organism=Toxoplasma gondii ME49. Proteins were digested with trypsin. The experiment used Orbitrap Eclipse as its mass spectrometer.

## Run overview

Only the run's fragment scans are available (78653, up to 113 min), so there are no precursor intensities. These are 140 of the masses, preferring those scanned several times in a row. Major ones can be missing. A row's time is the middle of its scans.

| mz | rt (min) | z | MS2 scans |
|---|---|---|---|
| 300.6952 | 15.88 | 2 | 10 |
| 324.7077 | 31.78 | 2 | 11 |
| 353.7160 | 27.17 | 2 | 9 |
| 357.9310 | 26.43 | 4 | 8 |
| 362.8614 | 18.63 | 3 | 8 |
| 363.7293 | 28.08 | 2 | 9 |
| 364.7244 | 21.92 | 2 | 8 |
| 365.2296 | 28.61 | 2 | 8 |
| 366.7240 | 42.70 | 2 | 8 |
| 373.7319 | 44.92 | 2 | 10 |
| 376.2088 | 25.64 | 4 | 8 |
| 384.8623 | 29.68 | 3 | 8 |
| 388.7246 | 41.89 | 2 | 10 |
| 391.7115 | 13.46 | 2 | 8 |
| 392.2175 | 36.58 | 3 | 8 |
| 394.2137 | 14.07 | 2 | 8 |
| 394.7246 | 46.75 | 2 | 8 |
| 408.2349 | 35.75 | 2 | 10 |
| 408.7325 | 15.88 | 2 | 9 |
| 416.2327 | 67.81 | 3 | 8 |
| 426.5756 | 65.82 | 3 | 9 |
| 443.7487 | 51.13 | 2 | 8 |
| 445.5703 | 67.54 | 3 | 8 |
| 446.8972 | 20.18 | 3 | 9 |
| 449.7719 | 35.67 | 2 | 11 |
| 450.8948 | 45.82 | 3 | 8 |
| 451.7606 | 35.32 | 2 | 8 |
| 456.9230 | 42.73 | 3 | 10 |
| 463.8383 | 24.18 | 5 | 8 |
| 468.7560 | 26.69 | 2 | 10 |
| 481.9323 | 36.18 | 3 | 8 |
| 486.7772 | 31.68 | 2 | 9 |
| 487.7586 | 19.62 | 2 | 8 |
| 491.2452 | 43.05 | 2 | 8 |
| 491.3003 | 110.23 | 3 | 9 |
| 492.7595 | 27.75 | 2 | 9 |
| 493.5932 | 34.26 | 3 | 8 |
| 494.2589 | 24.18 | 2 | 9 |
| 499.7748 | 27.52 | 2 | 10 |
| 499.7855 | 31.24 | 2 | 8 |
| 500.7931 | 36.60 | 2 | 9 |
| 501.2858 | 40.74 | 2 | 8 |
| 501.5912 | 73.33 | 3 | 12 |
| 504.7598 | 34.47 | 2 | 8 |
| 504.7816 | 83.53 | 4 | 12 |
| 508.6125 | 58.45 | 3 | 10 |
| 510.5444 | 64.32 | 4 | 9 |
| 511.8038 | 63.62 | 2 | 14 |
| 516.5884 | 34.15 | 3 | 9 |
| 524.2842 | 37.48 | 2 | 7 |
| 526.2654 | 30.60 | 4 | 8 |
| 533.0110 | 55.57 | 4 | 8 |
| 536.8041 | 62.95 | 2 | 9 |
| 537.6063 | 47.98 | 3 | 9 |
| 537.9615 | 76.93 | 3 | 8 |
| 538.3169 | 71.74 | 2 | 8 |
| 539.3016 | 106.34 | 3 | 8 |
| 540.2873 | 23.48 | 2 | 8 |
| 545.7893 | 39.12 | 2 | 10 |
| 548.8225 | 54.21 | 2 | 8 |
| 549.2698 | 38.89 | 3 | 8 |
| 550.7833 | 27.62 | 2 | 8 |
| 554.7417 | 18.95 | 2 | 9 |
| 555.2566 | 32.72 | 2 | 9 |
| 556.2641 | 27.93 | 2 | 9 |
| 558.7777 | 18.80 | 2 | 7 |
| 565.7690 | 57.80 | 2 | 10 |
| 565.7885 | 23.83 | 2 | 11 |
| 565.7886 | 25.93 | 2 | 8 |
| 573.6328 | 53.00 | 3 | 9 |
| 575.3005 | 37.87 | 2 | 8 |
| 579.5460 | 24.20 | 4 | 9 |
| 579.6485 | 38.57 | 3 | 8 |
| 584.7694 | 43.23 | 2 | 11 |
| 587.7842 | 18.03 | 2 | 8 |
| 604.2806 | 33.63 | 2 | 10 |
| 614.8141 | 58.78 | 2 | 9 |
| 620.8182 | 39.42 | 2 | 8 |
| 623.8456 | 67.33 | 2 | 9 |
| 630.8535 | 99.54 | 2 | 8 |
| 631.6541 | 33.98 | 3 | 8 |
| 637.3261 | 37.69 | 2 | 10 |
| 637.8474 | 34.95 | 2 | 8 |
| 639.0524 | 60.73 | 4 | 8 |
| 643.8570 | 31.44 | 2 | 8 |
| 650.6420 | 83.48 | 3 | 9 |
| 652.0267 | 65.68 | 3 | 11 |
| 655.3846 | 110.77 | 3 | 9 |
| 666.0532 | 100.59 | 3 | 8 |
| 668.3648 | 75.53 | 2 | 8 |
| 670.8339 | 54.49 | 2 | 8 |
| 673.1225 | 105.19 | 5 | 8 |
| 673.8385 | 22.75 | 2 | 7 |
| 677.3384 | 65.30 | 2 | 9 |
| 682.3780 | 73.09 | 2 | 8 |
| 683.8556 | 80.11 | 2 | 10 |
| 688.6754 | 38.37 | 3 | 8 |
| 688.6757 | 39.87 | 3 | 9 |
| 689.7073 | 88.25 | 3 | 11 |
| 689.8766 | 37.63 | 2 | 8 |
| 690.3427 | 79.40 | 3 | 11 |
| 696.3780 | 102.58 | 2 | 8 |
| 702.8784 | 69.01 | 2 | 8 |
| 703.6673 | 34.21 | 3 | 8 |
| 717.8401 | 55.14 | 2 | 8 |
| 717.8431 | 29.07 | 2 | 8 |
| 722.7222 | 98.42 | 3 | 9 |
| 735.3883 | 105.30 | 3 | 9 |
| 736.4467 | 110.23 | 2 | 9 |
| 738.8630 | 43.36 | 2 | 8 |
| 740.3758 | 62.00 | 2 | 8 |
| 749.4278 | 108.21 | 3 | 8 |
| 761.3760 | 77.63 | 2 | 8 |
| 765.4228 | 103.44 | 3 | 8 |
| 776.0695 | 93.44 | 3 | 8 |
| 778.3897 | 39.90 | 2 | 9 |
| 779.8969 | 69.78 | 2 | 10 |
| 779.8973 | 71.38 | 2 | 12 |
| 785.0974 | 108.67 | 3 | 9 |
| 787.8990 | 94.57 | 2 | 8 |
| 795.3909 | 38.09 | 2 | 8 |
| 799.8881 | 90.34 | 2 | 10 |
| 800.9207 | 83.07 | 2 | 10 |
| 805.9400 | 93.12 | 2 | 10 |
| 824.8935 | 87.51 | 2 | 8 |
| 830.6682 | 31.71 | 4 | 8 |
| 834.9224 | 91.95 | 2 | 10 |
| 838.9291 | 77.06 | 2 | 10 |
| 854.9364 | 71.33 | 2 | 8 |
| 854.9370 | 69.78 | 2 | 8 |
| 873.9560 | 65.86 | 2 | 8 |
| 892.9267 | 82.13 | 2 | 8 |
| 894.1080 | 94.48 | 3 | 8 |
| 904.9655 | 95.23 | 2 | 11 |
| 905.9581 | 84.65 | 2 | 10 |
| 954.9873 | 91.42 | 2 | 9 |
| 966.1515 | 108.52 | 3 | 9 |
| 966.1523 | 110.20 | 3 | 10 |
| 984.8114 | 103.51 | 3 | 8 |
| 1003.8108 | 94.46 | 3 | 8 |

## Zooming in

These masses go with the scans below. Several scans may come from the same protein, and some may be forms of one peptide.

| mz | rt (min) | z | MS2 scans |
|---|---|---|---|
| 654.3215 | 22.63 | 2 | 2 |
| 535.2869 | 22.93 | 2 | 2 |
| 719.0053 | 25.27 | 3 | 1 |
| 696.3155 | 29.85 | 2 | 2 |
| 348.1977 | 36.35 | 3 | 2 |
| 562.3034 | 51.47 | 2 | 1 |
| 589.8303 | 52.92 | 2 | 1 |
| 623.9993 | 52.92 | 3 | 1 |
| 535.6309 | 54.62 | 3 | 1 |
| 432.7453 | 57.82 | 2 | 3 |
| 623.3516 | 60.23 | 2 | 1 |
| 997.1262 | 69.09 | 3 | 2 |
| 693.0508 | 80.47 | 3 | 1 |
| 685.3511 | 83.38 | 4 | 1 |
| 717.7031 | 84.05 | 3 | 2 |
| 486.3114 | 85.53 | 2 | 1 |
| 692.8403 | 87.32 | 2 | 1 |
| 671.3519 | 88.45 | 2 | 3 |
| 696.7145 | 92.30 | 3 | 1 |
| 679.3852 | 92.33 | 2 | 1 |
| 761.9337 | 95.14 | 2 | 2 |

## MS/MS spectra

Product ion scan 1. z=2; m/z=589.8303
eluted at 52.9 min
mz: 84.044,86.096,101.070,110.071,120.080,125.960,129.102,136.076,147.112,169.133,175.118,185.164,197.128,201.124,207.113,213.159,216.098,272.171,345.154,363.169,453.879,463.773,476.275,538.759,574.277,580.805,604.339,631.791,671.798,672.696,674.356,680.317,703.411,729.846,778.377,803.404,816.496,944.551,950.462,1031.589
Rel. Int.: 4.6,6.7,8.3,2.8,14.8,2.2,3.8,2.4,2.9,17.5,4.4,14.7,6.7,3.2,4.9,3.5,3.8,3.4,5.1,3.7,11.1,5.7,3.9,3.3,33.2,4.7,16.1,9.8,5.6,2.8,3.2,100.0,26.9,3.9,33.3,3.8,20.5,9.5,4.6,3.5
What each peak is:
175.118	y1
476.275	y4
604.339	y5
703.411	y6
816.496	y7
944.551	y8
1031.589	y9
363.169	b3
463.773	y8-18^2+
345.154	b3-18
207.113	a2
84.044	imm Q-17
86.096	imm L/I
101.070	imm Q
120.080	imm F
Possible identities: {"FSQLVQTSLR": 0.99}
Protein: Uncharacterized protein (TGME49_283550, S8F878)

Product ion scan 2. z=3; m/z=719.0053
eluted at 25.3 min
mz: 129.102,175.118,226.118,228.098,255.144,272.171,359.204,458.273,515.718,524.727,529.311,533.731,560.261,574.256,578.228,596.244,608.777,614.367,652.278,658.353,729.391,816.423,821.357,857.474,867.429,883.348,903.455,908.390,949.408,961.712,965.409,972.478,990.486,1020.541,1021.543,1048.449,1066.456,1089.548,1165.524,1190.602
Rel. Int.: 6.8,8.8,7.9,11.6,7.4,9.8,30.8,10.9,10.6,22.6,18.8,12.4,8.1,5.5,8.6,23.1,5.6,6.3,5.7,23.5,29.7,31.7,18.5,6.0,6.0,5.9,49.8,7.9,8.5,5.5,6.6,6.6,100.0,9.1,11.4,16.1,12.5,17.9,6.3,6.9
What each peak is:
175.118	y1
272.171	y2
359.204	y3
458.273	y4
529.311	y5
658.353	y6
729.391	y7
816.423	y8
903.455	y9
990.486	y10
1089.548	y11
1190.602	y12
596.244	b7
821.357	b9
908.390	b10
965.409	b11
1066.456	b12
533.731	b12^2+
1165.524	b13
255.144	y2-17
972.478	y10-18
578.228	b7-18
1048.449	b12-18
524.727	b12-18^2+
574.256	b13-18^2+
226.118	int. PQ
Possible identities: {"GDAHGGTPQSGTVSSSAEAVSPR": 0.99}
Protein: ubiquitinyl hydrolase 1 (TGRH88_060520, A0A7J6JUE6)

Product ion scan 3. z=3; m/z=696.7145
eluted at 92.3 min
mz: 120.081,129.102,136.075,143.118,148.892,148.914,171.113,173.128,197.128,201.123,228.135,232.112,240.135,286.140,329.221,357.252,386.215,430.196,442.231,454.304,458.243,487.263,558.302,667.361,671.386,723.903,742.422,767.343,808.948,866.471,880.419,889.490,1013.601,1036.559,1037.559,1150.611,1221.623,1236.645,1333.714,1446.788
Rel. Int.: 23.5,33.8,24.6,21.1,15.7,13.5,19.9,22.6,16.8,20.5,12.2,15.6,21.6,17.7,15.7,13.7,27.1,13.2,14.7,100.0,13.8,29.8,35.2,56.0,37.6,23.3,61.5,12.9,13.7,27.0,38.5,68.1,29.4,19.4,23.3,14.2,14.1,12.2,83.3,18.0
What each peak is:
357.252	y3
454.304	y4
1236.645	y10
1333.714	y11
667.361	y11^2+
1446.788	y12
723.903	y12^2+
808.948	y14^2+
866.471	y15^2+
201.123	b2
129.102	y1-18
240.135	b3-18
173.128	a2
286.140	int. VDA
Possible identities: {"ISGVDAVLPC(+57.02)HSVWLPPLK": 0.90}
Protein: Uncharacterized protein (TGME49_283550, S8F878)

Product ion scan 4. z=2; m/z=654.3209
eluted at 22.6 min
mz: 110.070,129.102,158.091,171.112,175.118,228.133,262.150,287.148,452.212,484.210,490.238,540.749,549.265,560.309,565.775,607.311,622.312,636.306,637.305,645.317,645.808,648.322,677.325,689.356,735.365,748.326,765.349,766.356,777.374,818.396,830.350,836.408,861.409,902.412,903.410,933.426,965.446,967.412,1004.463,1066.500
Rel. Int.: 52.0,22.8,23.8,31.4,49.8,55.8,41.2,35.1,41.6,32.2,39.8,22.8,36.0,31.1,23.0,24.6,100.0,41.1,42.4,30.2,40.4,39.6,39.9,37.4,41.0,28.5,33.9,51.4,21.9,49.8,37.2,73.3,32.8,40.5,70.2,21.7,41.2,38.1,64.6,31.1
What each peak is:
175.118	y1
549.265	y5
648.322	y6
735.365	y7
836.408	y8
965.446	y9
1066.500	y10
171.112	b2
158.091	y1-17
818.396	y8-18
645.317	prec-18^2+
645.808	prec-17^2+
Possible identities: {"LGATETSVGDTTR": 0.90}
Protein: non-specific serine/threonine protein kinase (TGME49_239885, S8FAU8)
Probable second peptide in the scan: FRADEEIGGGTR [z=2] - b4 490.238, y6 560.309, y7 689.356, b6 748.326, b7 861.409, y9 933.426, y10 1004.463

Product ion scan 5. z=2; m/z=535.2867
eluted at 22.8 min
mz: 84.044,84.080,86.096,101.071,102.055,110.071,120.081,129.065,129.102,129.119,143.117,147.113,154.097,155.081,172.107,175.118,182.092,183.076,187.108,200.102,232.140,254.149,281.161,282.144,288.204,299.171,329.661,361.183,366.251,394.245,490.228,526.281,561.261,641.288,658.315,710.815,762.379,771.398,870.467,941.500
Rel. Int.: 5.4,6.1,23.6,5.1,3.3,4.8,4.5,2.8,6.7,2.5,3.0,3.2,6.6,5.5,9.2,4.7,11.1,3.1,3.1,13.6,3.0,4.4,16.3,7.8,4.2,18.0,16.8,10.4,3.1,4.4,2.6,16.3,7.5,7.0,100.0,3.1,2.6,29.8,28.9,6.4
What each peak is:
232.140	y2
361.183	y3
490.228	y4
561.261	y5
658.315	y6
329.661	y6^2+
771.398	y7
870.467	y8
941.500	y9
200.102	b2
299.171	b3
641.288	y6-17
182.092	b2-18
183.076	b2-17
281.161	b3-18
282.144	b3-17
394.245	b4-18
101.071	a1
172.107	a2
526.281	prec-18^2+
84.044	imm E-18
86.096	imm L/I
102.055	imm E
Possible identities: {"QAVLPAEERG": 0.99}
Protein: ubiquitinyl hydrolase 1 (TGRH88_060520, A0A7J6JUE6)

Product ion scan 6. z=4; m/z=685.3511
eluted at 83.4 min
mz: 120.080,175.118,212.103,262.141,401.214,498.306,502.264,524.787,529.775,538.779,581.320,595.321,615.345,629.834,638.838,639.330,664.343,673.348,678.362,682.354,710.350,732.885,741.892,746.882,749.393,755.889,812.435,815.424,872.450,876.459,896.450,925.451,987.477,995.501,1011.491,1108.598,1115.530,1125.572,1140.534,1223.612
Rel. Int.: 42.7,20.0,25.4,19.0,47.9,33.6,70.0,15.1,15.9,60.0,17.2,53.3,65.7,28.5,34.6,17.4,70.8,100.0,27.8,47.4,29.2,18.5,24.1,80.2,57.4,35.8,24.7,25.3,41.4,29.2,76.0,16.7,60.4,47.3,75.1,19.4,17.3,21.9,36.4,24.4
What each peak is:
175.118	y1
401.214	y3
502.264	y4
615.345	y5
815.424	y7
872.450	y8
987.477	y9
1115.530	y10
498.306	b4
538.779	b9^2+
595.321	b10^2+
638.838	b11^2+
682.354	b12^2+
755.889	b13^2+
812.435	b14^2+
876.459	b15^2+
529.775	b9-18^2+
629.834	b11-18^2+
673.348	b12-18^2+
746.882	b13-18^2+
925.451	b16-17^2+
120.080	imm F
Possible identities: {"RLEVPHDTQISSFLQDGEALTPER": 0.99}
Protein: ubiquitinyl hydrolase 1 (TGRH88_060520, A0A7J6JUE6)

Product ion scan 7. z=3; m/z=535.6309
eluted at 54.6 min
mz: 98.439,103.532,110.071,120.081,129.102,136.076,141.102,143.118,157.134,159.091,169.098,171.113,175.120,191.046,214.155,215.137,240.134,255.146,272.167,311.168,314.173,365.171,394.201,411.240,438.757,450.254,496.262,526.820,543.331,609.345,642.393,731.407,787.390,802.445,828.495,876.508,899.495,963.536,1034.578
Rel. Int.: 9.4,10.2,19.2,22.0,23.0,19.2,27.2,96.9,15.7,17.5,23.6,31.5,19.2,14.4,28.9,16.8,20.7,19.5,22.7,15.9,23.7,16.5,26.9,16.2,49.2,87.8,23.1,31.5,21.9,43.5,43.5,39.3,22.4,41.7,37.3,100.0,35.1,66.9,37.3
What each peak is:
175.120	y1
272.167	y2
496.262	y4
609.345	y5
876.508	y8
438.757	y8^2+
963.536	y9
1034.578	y10
171.113	b2
255.146	y2-17
240.134	b3-18
311.168	b4-18
143.118	a2
314.173	int. ALE
110.071	imm H
Possible identities: {"AVSALEASPGILSHPR": 0.99}
Protein: Uncharacterized protein (TGME49_283550, S8F878)

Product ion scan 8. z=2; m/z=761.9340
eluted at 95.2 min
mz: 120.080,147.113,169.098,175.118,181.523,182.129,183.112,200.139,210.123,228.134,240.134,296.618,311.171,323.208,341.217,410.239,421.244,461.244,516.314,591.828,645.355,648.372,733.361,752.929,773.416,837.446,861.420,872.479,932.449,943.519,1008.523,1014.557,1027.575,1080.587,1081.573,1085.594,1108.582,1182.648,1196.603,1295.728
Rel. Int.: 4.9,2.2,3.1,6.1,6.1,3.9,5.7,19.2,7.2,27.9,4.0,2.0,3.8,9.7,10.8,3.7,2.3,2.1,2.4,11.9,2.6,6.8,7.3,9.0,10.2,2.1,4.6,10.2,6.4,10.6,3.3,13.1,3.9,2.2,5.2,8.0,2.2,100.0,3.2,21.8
What each peak is:
175.118	y1
516.314	y4
645.355	y5
773.416	y6
872.479	y7
943.519	y8
1014.557	y9
1085.594	y10
1182.648	y11
591.828	y11^2+
1295.728	y12
648.372	y12^2+
228.134	b2
341.217	b3
210.123	b2-18
323.208	b3-18
421.244	b4-17
200.139	a2
752.929	prec-18^2+
169.098	int. PA
240.134	int. PAA
311.171	int. PAAA
410.239	int. PAAAV
Possible identities: {"QVLPAAAVQELLDR": 0.99}
Protein: ubiquitinyl hydrolase 1 (TGRH88_060520, A0A7J6JUE6)

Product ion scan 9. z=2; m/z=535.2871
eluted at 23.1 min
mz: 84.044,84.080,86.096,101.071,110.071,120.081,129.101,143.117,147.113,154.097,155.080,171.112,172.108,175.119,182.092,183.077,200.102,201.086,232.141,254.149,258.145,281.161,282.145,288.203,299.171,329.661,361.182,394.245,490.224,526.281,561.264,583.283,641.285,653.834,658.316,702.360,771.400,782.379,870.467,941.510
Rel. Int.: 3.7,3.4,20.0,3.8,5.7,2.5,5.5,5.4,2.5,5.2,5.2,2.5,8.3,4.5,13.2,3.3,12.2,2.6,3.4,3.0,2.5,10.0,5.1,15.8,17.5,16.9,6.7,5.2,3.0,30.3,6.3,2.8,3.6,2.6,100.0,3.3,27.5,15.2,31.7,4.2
Same precursor as scan 5 and at about the same time. Recurring here: scan 5's y3, y4, y5, y6, y6^2+, y7, y8 and y9.
What each peak is:
232.141	y2
361.182	y3
490.224	y4
561.264	y5
658.316	y6
329.661	y6^2+
771.400	y7
870.467	y8
941.510	y9
200.102	b2
299.171	b3
641.285	y6-17
182.092	b2-18
183.077	b2-17
281.161	b3-18
282.145	b3-17
394.245	b4-18
101.071	a1
172.108	a2
526.281	prec-18^2+
143.117	int. AV-28
171.112	int. AV
201.086	int. AE
583.283	int. PAEER
84.044	imm E-18
86.096	imm L/I
Possible identities: {"QAVLPAEERG": 0.99}
Protein: ubiquitinyl hydrolase 1 (TGRH88_060520, A0A7J6JUE6)

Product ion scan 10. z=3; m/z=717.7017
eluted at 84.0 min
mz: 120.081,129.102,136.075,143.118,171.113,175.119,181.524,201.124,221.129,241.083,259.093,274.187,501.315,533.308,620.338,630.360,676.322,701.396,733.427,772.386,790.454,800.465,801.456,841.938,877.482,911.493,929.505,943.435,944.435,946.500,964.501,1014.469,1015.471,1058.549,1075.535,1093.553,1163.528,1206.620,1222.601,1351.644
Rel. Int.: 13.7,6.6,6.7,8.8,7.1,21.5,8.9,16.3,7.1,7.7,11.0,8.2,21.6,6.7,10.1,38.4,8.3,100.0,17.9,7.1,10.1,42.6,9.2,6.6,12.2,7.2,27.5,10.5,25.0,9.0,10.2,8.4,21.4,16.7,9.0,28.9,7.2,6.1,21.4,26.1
What each peak is:
175.119	y1
274.187	y2
501.315	y4
630.360	y5
701.396	y6
800.465	y7
929.505	y8
1058.549	y9
533.308	b5
620.338	b6
733.427	b7
790.454	b8
877.482	b9
964.501	b10
1093.553	b11
1222.601	b12
1351.644	b13
676.322	b13^2+
911.493	y8-18
946.500	b10-18
1075.535	b11-18
143.118	int. LG-28
171.113	int. LG
201.124	int. TV
241.083	int. EE-18
259.093	int. EE
120.081	imm F
Possible identities: {"KGTVFSLGSSEEEVAENLVR": 0.99}
Protein: ubiquitinyl hydrolase 1 (TGRH88_060520, A0A7J6JUE6)

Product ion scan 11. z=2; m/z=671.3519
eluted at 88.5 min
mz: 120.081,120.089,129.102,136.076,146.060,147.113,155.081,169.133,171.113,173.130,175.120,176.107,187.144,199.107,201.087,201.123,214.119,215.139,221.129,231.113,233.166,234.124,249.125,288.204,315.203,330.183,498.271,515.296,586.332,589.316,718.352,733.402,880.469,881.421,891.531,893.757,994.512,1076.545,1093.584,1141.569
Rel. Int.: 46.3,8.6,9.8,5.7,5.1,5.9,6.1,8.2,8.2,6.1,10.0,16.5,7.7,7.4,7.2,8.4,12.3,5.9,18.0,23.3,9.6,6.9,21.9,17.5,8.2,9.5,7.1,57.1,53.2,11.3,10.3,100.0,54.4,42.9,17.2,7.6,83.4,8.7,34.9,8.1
What each peak is:
175.120	y1
515.296	y5
586.332	y6
733.402	y7
880.469	y8
994.512	y9
1093.584	y10
249.125	b2
498.271	y5-17
231.113	b2-18
330.183	b3-18
221.129	a2
173.130	int. TV-28
201.123	int. TV
214.119	int. VN
120.081	imm F
Possible identities: {"FTVNFFAPVSGR": 0.99}
Protein: ubiquitinyl hydrolase 1 (TGRH88_060520, A0A7J6JUE6)

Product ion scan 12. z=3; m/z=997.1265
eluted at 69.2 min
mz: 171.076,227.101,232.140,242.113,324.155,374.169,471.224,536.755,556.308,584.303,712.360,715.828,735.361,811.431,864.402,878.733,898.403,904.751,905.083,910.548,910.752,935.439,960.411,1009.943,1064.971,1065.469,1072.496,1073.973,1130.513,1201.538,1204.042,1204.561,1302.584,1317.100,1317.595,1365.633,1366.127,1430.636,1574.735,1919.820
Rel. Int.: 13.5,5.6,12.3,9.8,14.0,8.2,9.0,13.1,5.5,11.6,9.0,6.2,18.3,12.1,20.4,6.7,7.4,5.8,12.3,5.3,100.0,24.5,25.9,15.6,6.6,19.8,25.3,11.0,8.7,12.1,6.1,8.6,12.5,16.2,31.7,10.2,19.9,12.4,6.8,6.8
What each peak is:
232.140	y2
735.361	y7
864.402	y8
935.439	y9
1072.496	y10
536.755	y10^2+
1201.538	y11
1302.584	y12
1430.636	y14
715.828	y14^2+
1919.820	y19
960.411	y19^2+
1009.943	y20^2+
1073.973	y21^2+
1130.513	y22^2+
1204.042	y23^2+
1317.100	y25^2+
1365.633	y26^2+
910.752	y26^3+
1064.971	y21-18^2+
1065.469	y21-17^2+
171.076	b2-18
242.113	b3-18
227.101	int. PE
324.155	int. PPE
374.169	int. PEF
471.224	int. PPEF
584.303	int. PPEFI
712.360	int. PPEFIQ
1317.595	y25^2+ isotope
1366.127	y26^2+ isotope
Possible identities: {"TSAPPEFIQVGESSEGATEHAESSSLEGR": 0.99}
Protein: ubiquitinyl hydrolase 1 (TGRH88_060520, A0A7J6JUE6)

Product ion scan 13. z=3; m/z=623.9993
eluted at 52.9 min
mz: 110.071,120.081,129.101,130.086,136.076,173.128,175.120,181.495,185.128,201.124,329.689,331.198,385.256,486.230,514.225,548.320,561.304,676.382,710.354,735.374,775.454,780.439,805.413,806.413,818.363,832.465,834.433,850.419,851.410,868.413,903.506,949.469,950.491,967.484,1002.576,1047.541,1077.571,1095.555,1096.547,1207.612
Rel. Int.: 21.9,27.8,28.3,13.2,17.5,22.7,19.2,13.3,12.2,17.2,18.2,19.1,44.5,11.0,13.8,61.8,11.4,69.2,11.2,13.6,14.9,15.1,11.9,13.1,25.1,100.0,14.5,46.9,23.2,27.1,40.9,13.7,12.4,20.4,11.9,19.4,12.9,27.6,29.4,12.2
What each peak is:
175.120	y1
385.256	y3
548.320	y4
676.382	y5
775.454	y6
832.465	y7
903.506	y8
1002.576	y9
834.433	y16^2+
514.225	b5
710.354	b7
868.413	b9
967.484	b10
1095.555	b12
850.419	b9-18
949.469	b10-18
486.230	a5
110.071	imm H
136.076	imm Y
Possible identities: {"TTSSHPVASVAGVQYPLR": 0.99}
Protein: Uncharacterized protein (TGME49_283550, S8F878)

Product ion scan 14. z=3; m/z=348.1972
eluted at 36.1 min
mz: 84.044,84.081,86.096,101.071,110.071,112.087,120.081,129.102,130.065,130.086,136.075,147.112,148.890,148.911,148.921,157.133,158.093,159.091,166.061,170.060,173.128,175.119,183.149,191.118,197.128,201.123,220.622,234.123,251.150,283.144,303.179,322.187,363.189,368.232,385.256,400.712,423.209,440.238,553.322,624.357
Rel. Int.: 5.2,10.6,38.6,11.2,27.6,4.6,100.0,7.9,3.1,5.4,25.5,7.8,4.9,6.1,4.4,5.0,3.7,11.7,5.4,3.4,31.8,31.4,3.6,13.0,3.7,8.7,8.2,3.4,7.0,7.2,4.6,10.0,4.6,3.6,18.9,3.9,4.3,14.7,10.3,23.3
What each peak is:
175.119	y1
303.179	y2
440.238	y3
220.622	y3^2+
553.322	y4
624.357	y5
158.093	y1-17
423.209	y3-17
191.118	a2
173.128	int. SL-28
201.123	int. SL
251.150	int. LH
322.187	int. ALH
84.044	imm Q-17
86.096	imm L/I
101.071	imm Q
110.071	imm H
112.087	imm R-17
120.081	imm F
Possible identities: {"AFSLALHQR": 0.99}
Protein: ubiquitinyl hydrolase 1 (TGRH88_060520, A0A7J6JUE6)

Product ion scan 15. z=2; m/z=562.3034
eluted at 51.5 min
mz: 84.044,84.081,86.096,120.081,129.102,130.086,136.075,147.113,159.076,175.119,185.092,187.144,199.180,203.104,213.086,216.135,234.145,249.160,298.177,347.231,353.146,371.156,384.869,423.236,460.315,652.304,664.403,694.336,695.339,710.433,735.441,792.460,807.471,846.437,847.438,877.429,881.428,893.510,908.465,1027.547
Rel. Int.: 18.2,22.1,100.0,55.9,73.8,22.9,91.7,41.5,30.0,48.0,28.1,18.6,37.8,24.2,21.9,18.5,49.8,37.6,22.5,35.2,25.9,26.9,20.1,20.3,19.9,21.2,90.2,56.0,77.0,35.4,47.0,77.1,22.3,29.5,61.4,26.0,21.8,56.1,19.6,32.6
What each peak is:
147.113	y1
234.145	y2
347.231	y3
460.315	y4
664.403	y6
735.441	y7
792.460	y8
893.510	y9
129.102	y1-18
130.086	y1-17
216.135	y2-18
213.086	b2-18
371.156	b4-18
203.104	a2
159.076	int. TG
84.044	imm E-18
84.081	imm K-17
86.096	imm L/I
120.081	imm F
Possible identities: {"ETTGAGFILSK": 0.99}
Protein: Uncharacterized protein (TGME49_283550, S8F878)

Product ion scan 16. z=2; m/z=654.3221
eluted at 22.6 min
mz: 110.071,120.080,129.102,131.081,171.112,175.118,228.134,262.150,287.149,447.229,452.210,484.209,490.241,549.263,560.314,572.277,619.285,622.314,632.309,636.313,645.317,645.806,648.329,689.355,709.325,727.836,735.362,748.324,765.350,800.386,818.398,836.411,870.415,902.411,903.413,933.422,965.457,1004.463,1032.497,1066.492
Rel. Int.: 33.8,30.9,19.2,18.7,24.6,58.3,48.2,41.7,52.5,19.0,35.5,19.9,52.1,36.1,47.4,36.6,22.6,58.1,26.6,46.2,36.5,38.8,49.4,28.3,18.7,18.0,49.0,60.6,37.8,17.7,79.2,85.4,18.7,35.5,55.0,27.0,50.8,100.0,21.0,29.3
The same precursor as scan 4 and at about the same time. The peaks in common include scan 4's b2, y1, y5, y6, y7, y8, y9 and y10.
What each peak is:
175.118	y1
549.263	y5
648.329	y6
735.362	y7
836.411	y8
965.457	y9
1066.492	y10
171.112	b2
1032.497	b11
818.398	y8-18
645.317	prec-18^2+
645.806	prec-17^2+
Possible identities: {"LGATETSVGDTTR": 0.99}
Protein: non-specific serine/threonine protein kinase (TGME49_239885, S8FAU8)
Probable second peptide in the scan: FRADEEIGGGTR [z=2] - y5 447.229, b4 490.241, y6 560.314, b5 619.285, y7 689.355, b6 748.324, y9 933.422, y10 1004.463

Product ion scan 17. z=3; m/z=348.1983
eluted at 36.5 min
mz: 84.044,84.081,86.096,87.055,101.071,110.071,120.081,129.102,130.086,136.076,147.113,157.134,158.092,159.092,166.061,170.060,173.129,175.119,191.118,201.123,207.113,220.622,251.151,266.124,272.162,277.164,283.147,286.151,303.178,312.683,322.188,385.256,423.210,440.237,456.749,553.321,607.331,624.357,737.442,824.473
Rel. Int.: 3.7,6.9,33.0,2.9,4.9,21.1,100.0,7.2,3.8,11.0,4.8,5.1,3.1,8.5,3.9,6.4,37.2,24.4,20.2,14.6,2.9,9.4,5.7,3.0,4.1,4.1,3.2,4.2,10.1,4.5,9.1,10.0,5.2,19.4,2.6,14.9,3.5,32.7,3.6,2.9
The same precursor as scan 14 and at about the same time. Shared peaks include that scan's y1, y2, y3, y3^2+, y4 and y5.
What each peak is:
175.119	y1
303.178	y2
440.237	y3
220.622	y3^2+
553.321	y4
277.164	y4^2+
624.357	y5
312.683	y5^2+
737.442	y6
824.473	y7
158.092	y1-17
286.151	y2-17
423.210	y3-17
607.331	y5-17
191.118	a2
173.129	int. SL-28
201.123	int. SL
251.151	int. LH
266.124	int. HQ
272.162	int. SLA
322.188	int. ALH
84.044	imm Q-17
86.096	imm L/I
101.071	imm Q
110.071	imm H
120.081	imm F
Possible identities: {"AFSLALHQR": 0.99}
Protein: ubiquitinyl hydrolase 1 (TGRH88_060520, A0A7J6JUE6)

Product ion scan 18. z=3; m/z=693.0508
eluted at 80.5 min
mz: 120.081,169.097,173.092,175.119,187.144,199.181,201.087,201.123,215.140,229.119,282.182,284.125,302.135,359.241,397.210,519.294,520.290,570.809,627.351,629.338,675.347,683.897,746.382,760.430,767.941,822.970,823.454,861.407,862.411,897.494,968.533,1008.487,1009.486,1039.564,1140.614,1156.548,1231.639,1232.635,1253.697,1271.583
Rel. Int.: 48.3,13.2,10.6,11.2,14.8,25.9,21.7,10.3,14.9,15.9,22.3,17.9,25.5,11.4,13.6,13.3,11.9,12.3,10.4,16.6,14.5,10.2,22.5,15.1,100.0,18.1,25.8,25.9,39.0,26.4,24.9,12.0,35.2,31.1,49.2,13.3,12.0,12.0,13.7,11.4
What each peak is:
175.119	y1
760.430	y7
897.494	y8
968.533	y9
1039.564	y10
520.290	y10^2+
1140.614	y11
570.809	y11^2+
1253.697	y12
627.351	y12^2+
683.897	y13^2+
767.941	y15^2+
201.087	b2
302.135	b3
822.970	y16-18^2+
823.454	y16-17^2+
284.125	b3-18
397.210	b4-18
173.092	a2
169.097	int. PA
187.144	int. TL-28
201.123	int. LS
215.140	int. TL
282.182	int. PAL
Possible identities: {"AETLQPALLTAAHNAVLSTR": 0.99}
Protein: Uncharacterized protein (TGME49_283550, S8F878)
Probable second peptide in the scan: LDFFDANSDLAR [z=2] - b2 229.119, y3 359.241, y6 675.347, y7 746.382, y8 861.407

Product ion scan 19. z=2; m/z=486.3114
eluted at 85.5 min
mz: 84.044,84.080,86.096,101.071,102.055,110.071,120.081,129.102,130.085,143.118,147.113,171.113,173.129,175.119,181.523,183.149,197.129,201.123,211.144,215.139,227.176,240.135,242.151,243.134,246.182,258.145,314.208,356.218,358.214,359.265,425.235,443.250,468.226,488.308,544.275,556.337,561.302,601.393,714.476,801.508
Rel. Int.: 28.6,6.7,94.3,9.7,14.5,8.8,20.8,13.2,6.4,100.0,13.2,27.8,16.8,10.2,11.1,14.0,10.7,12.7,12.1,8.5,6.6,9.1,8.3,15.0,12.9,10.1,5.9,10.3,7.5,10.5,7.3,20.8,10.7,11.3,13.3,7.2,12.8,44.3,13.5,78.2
What each peak is:
147.113	y1
246.182	y2
359.265	y3
488.308	y4
601.393	y5
714.476	y6
801.508	y7
171.113	b2
258.145	b3
129.102	y1-18
130.085	y1-17
240.135	b3-18
143.118	a2
173.129	int. LS-28
201.123	int. LS
215.139	int. LE-28
227.176	int. LL
243.134	int. LE
314.208	int. LSL
356.218	int. LLE
443.250	int. SLLE
84.044	imm E-18
84.080	imm K-17
86.096	imm L/I
102.055	imm E
Possible identities: {"GLSLLEIVK": 0.99}
Protein: Uncharacterized protein (TGME49_283550, S8F878)

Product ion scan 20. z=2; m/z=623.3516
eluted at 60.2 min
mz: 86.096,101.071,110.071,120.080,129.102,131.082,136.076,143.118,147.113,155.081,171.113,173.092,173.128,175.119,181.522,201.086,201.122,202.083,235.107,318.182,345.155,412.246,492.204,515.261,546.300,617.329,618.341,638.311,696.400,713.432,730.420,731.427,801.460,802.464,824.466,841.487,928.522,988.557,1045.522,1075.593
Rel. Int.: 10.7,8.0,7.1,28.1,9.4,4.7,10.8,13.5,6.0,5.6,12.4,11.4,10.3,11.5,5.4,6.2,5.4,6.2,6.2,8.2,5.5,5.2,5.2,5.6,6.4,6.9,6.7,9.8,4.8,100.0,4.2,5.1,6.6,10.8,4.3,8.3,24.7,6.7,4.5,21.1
What each peak is:
175.119	y1
713.432	y7
841.487	y8
928.522	y9
1075.593	y10
171.113	b2
318.182	b3
696.400	y7-17
824.466	y8-17
412.246	y8-18^2+
515.261	b5-18
143.118	a2
173.128	int. SL-28
201.122	int. SL
235.107	int. FS
86.096	imm L/I
101.071	imm Q
120.080	imm F
Possible identities: {"AVFSQPAVASLR": 0.90}
Protein: non-specific serine/threonine protein kinase (TGME49_239885, S8FAU8)

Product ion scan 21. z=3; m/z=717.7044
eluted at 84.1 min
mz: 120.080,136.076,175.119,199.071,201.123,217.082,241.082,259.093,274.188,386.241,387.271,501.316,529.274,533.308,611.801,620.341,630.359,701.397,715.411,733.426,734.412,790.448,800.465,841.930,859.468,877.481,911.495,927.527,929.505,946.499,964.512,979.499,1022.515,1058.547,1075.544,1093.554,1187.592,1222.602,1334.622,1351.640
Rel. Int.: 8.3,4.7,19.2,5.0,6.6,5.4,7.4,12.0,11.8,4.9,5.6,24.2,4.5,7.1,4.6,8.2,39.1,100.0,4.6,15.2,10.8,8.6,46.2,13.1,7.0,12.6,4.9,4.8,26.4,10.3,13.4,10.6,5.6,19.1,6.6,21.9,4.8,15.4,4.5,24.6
Same precursor as scan 10 and at about the same time. Shared peaks include scan 10's y1, y2, y4, y5, y6, y7, y8 and y9.
What each peak is:
175.119	y1
274.188	y2
387.271	y3
501.316	y4
630.359	y5
701.397	y6
800.465	y7
929.505	y8
1058.547	y9
1187.592	y10
386.241	b4
533.308	b5
620.341	b6
733.426	b7
790.448	b8
877.481	b9
964.512	b10
1093.554	b11
1222.602	b12
611.801	b12^2+
1351.640	b13
911.495	y8-18
715.411	b7-18
859.468	b9-18
946.499	b10-18
1075.544	b11-18
1334.622	b13-17
199.071	int. SE-18
201.123	int. TV
217.082	int. SE
241.082	int. EE-18
259.093	int. EE
120.080	imm F
Possible identities: {"KGTVFSLGSSEEEVAENLVR": 0.99}
Protein: ubiquitinyl hydrolase 1 (TGRH88_060520, A0A7J6JUE6)

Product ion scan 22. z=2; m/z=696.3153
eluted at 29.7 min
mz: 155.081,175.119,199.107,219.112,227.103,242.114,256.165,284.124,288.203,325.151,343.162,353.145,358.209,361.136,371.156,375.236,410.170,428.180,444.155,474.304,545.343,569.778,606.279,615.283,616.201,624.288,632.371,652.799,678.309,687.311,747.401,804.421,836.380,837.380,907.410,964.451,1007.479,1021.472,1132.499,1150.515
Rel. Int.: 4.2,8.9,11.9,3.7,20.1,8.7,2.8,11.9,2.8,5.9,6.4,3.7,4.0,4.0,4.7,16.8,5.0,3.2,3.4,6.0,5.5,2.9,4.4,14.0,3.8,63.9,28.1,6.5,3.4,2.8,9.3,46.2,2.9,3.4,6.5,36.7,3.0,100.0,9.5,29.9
What each peak is:
175.119	y1
288.203	y2
375.236	y3
474.304	y4
545.343	y5
632.371	y6
747.401	y7
804.421	y8
964.451	y9
1021.472	y10
1150.515	y11
624.288	y12^2+
652.799	y13^2+
242.114	b3
371.156	b4
428.180	b5
358.209	y3-17
1132.499	y11-18
615.283	y12-18^2+
353.145	b4-18
410.170	b5-18
343.162	a4
687.311	prec-18^2+
155.081	int. GP
199.107	int. PE-28
227.103	int. PE
284.124	int. GPE
444.155	int. PEGC(+57.02)
616.201	int. PEGC(+57.02)GD
Possible identities: {"SGPEGC(+57.02)GDSAVSLR": 0.99}
Protein: ubiquitinyl hydrolase 1 (TGRH88_060520, A0A7J6JUE6)

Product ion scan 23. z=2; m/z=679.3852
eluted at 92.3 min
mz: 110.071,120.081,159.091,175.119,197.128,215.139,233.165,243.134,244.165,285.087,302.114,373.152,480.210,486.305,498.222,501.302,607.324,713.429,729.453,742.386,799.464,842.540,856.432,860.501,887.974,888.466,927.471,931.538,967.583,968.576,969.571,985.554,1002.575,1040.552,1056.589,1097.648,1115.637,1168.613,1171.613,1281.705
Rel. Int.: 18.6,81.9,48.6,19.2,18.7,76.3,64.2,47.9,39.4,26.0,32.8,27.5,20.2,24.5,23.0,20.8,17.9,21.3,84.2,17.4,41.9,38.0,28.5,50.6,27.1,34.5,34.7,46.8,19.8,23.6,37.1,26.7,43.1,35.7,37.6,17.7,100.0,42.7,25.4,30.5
What each peak is:
729.453	y7
842.540	y8
1115.637	y11
243.134	b2
498.222	b5-18
215.139	a2
Possible identities: {"ELGDTLGLLEAVK": 0.90}
Protein: non-specific serine/threonine protein kinase (TGME49_239885, S8FAU8)
Probable second peptide in the scan: LELAAFVQPLTR [z=2] - y1 175.119, y4 486.305, y6 713.429, y7 860.501, y8 931.538, y9 1002.575

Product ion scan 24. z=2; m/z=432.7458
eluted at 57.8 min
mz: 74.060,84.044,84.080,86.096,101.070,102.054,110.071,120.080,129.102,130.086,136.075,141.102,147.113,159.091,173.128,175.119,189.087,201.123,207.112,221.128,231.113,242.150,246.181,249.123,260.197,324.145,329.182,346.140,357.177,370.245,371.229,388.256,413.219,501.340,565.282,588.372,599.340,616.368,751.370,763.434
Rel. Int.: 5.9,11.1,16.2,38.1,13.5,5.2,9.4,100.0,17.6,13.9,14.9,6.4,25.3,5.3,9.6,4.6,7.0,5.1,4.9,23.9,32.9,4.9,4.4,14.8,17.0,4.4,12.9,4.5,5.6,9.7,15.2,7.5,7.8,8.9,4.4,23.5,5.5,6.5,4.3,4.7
What each peak is:
147.113	y1
260.197	y2
616.368	y5
763.434	y6
249.123	b2
129.102	y1-18
130.086	y1-17
599.340	y5-17
231.113	b2-18
74.060	a1
221.128	a2
357.177	int. QDL
84.044	imm Q-17
84.080	imm K-17
86.096	imm L/I
101.070	imm Q
120.080	imm F
Possible identities: {"TFQDLLK": 0.85, "EFSLQLK": 0.10}
The evidence is split between these peptides.
Protein: ubiquitinyl hydrolase 1 (TGRH88_060520, A0A7J6JUE6)

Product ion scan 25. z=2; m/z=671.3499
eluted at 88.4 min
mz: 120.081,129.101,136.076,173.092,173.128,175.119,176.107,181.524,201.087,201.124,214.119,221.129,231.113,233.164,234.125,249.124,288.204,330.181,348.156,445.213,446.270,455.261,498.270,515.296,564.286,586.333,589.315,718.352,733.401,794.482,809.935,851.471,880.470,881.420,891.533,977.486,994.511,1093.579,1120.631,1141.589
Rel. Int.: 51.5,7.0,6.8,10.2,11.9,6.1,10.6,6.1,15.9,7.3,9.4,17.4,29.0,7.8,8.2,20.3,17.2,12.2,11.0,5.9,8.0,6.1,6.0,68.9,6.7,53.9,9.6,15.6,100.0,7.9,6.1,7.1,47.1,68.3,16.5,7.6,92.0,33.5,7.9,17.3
Same precursor as scan 11 and at about the same time. Shared peaks include scan 11's b2, y1, y5, y6, y7, y8, y9 and y10.
What each peak is:
175.119	y1
515.296	y5
586.333	y6
733.401	y7
880.470	y8
994.511	y9
1093.579	y10
249.124	b2
498.270	y5-17
977.486	y9-17
231.113	b2-18
330.181	b3-18
445.213	b4-17
221.129	a2
173.128	int. TV-28
201.124	int. TV
214.119	int. VN
120.081	imm F
Possible identities: {"FTVNFFAPVSGR": 0.99}
Protein: ubiquitinyl hydrolase 1 (TGRH88_060520, A0A7J6JUE6)

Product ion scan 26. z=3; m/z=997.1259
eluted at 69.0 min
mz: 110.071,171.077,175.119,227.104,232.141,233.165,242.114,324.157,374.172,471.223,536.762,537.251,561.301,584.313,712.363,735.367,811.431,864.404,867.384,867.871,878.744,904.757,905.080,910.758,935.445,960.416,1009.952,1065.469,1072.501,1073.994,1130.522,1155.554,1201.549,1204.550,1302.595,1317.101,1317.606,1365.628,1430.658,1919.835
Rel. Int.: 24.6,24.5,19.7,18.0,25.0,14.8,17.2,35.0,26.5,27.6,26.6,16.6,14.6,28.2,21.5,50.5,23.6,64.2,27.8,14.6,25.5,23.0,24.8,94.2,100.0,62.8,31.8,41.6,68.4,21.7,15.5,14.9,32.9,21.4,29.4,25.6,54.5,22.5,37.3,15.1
The same precursor as scan 12 and at about the same time. Shared peaks include that scan's y12, y19, y19^2+, y20^2+, y22^2+, y25^2+, y26^2+ and y26^3+.
What each peak is:
175.119	y1
232.141	y2
561.301	y5
735.367	y7
864.404	y8
935.445	y9
1072.501	y10
536.762	y10^2+
1201.549	y11
1302.595	y12
867.384	y17^2+
1919.835	y19
960.416	y19^2+
1009.952	y20^2+
1130.522	y22^2+
1317.101	y25^2+
1365.628	y26^2+
910.758	y26^3+
1065.469	y21-17^2+
171.077	b2-18
242.114	b3-18
227.104	int. PE
324.157	int. PPE
374.172	int. PEF
471.223	int. PPEF
584.313	int. PPEFI
712.363	int. PPEFIQ
110.071	imm H
1317.606	y25^2+ isotope
Possible identities: {"TSAPPEFIQVGESSEGATEHAESSSLEGR": 0.99}
Protein: ubiquitinyl hydrolase 1 (TGRH88_060520, A0A7J6JUE6)

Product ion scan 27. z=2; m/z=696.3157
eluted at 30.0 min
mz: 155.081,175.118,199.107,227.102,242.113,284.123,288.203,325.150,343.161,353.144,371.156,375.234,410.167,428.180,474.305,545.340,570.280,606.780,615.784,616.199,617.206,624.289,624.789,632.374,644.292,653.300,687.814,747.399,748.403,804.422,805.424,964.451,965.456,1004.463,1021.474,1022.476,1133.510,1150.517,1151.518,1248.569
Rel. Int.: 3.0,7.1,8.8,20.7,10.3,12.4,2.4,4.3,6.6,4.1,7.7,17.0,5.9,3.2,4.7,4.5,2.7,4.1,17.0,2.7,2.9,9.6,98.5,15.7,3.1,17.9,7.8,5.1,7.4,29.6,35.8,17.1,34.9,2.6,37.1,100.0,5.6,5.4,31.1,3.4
Same precursor as scan 22 and at about the same time. Shared peaks include scan 22's y5, y6, y7, y8, y9, y10, y11 and y12^2+.
What each peak is:
175.118	y1
288.203	y2
375.234	y3
474.305	y4
545.340	y5
632.374	y6
747.399	y7
804.422	y8
964.451	y9
1021.474	y10
1150.517	y11
624.289	y12^2+
242.113	b3
371.156	b4
428.180	b5
644.292	y13-17^2+
353.144	b4-18
410.167	b5-18
343.161	a4
284.123	int. GPE
616.199	int. PEGC(+57.02)GD
Possible identities: {"SGPEGC(+57.02)GDSAVSLR": 0.99}
Protein: ubiquitinyl hydrolase 1 (TGRH88_060520, A0A7J6JUE6)

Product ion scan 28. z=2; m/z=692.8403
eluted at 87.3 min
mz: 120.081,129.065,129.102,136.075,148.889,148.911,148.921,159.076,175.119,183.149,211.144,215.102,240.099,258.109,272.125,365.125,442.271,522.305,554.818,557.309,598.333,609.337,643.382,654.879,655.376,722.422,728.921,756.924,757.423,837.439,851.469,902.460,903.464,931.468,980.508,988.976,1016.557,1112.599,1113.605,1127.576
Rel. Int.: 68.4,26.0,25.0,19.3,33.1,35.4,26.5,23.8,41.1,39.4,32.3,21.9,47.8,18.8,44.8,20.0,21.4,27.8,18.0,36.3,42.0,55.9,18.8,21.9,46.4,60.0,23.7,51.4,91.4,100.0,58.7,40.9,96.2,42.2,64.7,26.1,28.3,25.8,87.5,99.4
What each peak is:
175.119	y1
522.305	y4
609.337	y5
722.422	y6
851.469	y7
980.508	y8
1127.576	y9
258.109	b2
240.099	b2-18
120.081	imm F
Possible identities: {"EQFEELSSFLR": 0.99}
Protein: non-specific serine/threonine protein kinase (TGME49_239885, S8FAU8)

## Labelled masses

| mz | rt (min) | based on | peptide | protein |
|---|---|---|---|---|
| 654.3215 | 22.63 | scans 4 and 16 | LGATETSVGDTTR | non-specific serine/threonine protein kinase (S8FAU8) |
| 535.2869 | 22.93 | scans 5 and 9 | QAVLPAEERG | ubiquitinyl hydrolase 1 (A0A7J6JUE6) |
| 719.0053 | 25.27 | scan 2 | GDAHGGTPQSGTVSSSAEAVSPR | ubiquitinyl hydrolase 1 (A0A7J6JUE6) |
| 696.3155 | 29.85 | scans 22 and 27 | SGPEGC(+57.02)GDSAVSLR | ubiquitinyl hydrolase 1 (A0A7J6JUE6) |
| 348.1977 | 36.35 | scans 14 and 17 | AFSLALHQR | ubiquitinyl hydrolase 1 (A0A7J6JUE6) |
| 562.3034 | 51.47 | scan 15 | ETTGAGFILSK | Uncharacterized protein (S8F878) |
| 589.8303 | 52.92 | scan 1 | FSQLVQTSLR | Uncharacterized protein (S8F878) |
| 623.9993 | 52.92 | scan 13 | TTSSHPVASVAGVQYPLR | Uncharacterized protein (S8F878) |
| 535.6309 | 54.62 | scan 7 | AVSALEASPGILSHPR | Uncharacterized protein (S8F878) |
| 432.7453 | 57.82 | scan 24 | TFQDLLK | ubiquitinyl hydrolase 1 (A0A7J6JUE6) |
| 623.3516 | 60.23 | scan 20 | AVFSQPAVASLR | non-specific serine/threonine protein kinase (S8FAU8) |
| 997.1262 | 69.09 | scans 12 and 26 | TSAPPEFIQVGESSEGATEHAESSSLEGR | ubiquitinyl hydrolase 1 (A0A7J6JUE6) |
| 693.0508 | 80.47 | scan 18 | AETLQPALLTAAHNAVLSTR | Uncharacterized protein (S8F878) |
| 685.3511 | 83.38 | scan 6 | RLEVPHDTQISSFLQDGEALTPER | ubiquitinyl hydrolase 1 (A0A7J6JUE6) |
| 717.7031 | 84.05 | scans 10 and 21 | KGTVFSLGSSEEEVAENLVR | ubiquitinyl hydrolase 1 (A0A7J6JUE6) |
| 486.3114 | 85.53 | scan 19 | GLSLLEIVK | Uncharacterized protein (S8F878) |
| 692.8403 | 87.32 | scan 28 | EQFEELSSFLR | non-specific serine/threonine protein kinase (S8FAU8) |
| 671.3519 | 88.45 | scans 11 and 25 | FTVNFFAPVSGR | ubiquitinyl hydrolase 1 (A0A7J6JUE6) |
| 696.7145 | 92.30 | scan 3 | ISGVDAVLPC(+57.02)HSVWLPPLK | Uncharacterized protein (S8F878) |
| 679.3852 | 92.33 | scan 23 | ELGDTLGLLEAVK | non-specific serine/threonine protein kinase (S8FAU8) |
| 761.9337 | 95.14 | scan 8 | QVLPAAAVQELLDR | ubiquitinyl hydrolase 1 (A0A7J6JUE6) |

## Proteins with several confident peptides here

- Scans 1, 3, 7, 13, 15, 18 and 19: 7 peptides of Uncharacterized protein (TGME49_283550, S8F878). These scans cover residues 476-484, 868-887, 2943-2958, 3369-3387, 3690-3700, 3819-3828 and 4016-4033 of its 4210 residues.
- Scans 2, 5, 6, 8, 9, 10, 11, 12, 14, 17, 21, 22, 24, 25, 26 and 27: 10 peptides of ubiquitinyl hydrolase 1 (TGRH88_060520, A0A7J6JUE6). These scans cover residues 130-136, 163-186, 270-289, 306-314, 344-355, 421-434, 481-503, 545-573, 692-705 and 946-955 of its 955 residues.
- Scans 4, 16, 20, 23 and 28: 4 peptides of non-specific serine/threonine protein kinase (TGME49_239885, S8FAU8). These scans cover residues 884-896, 1172-1183, 2701-2713 and 5362-5372 of its 6052 residues.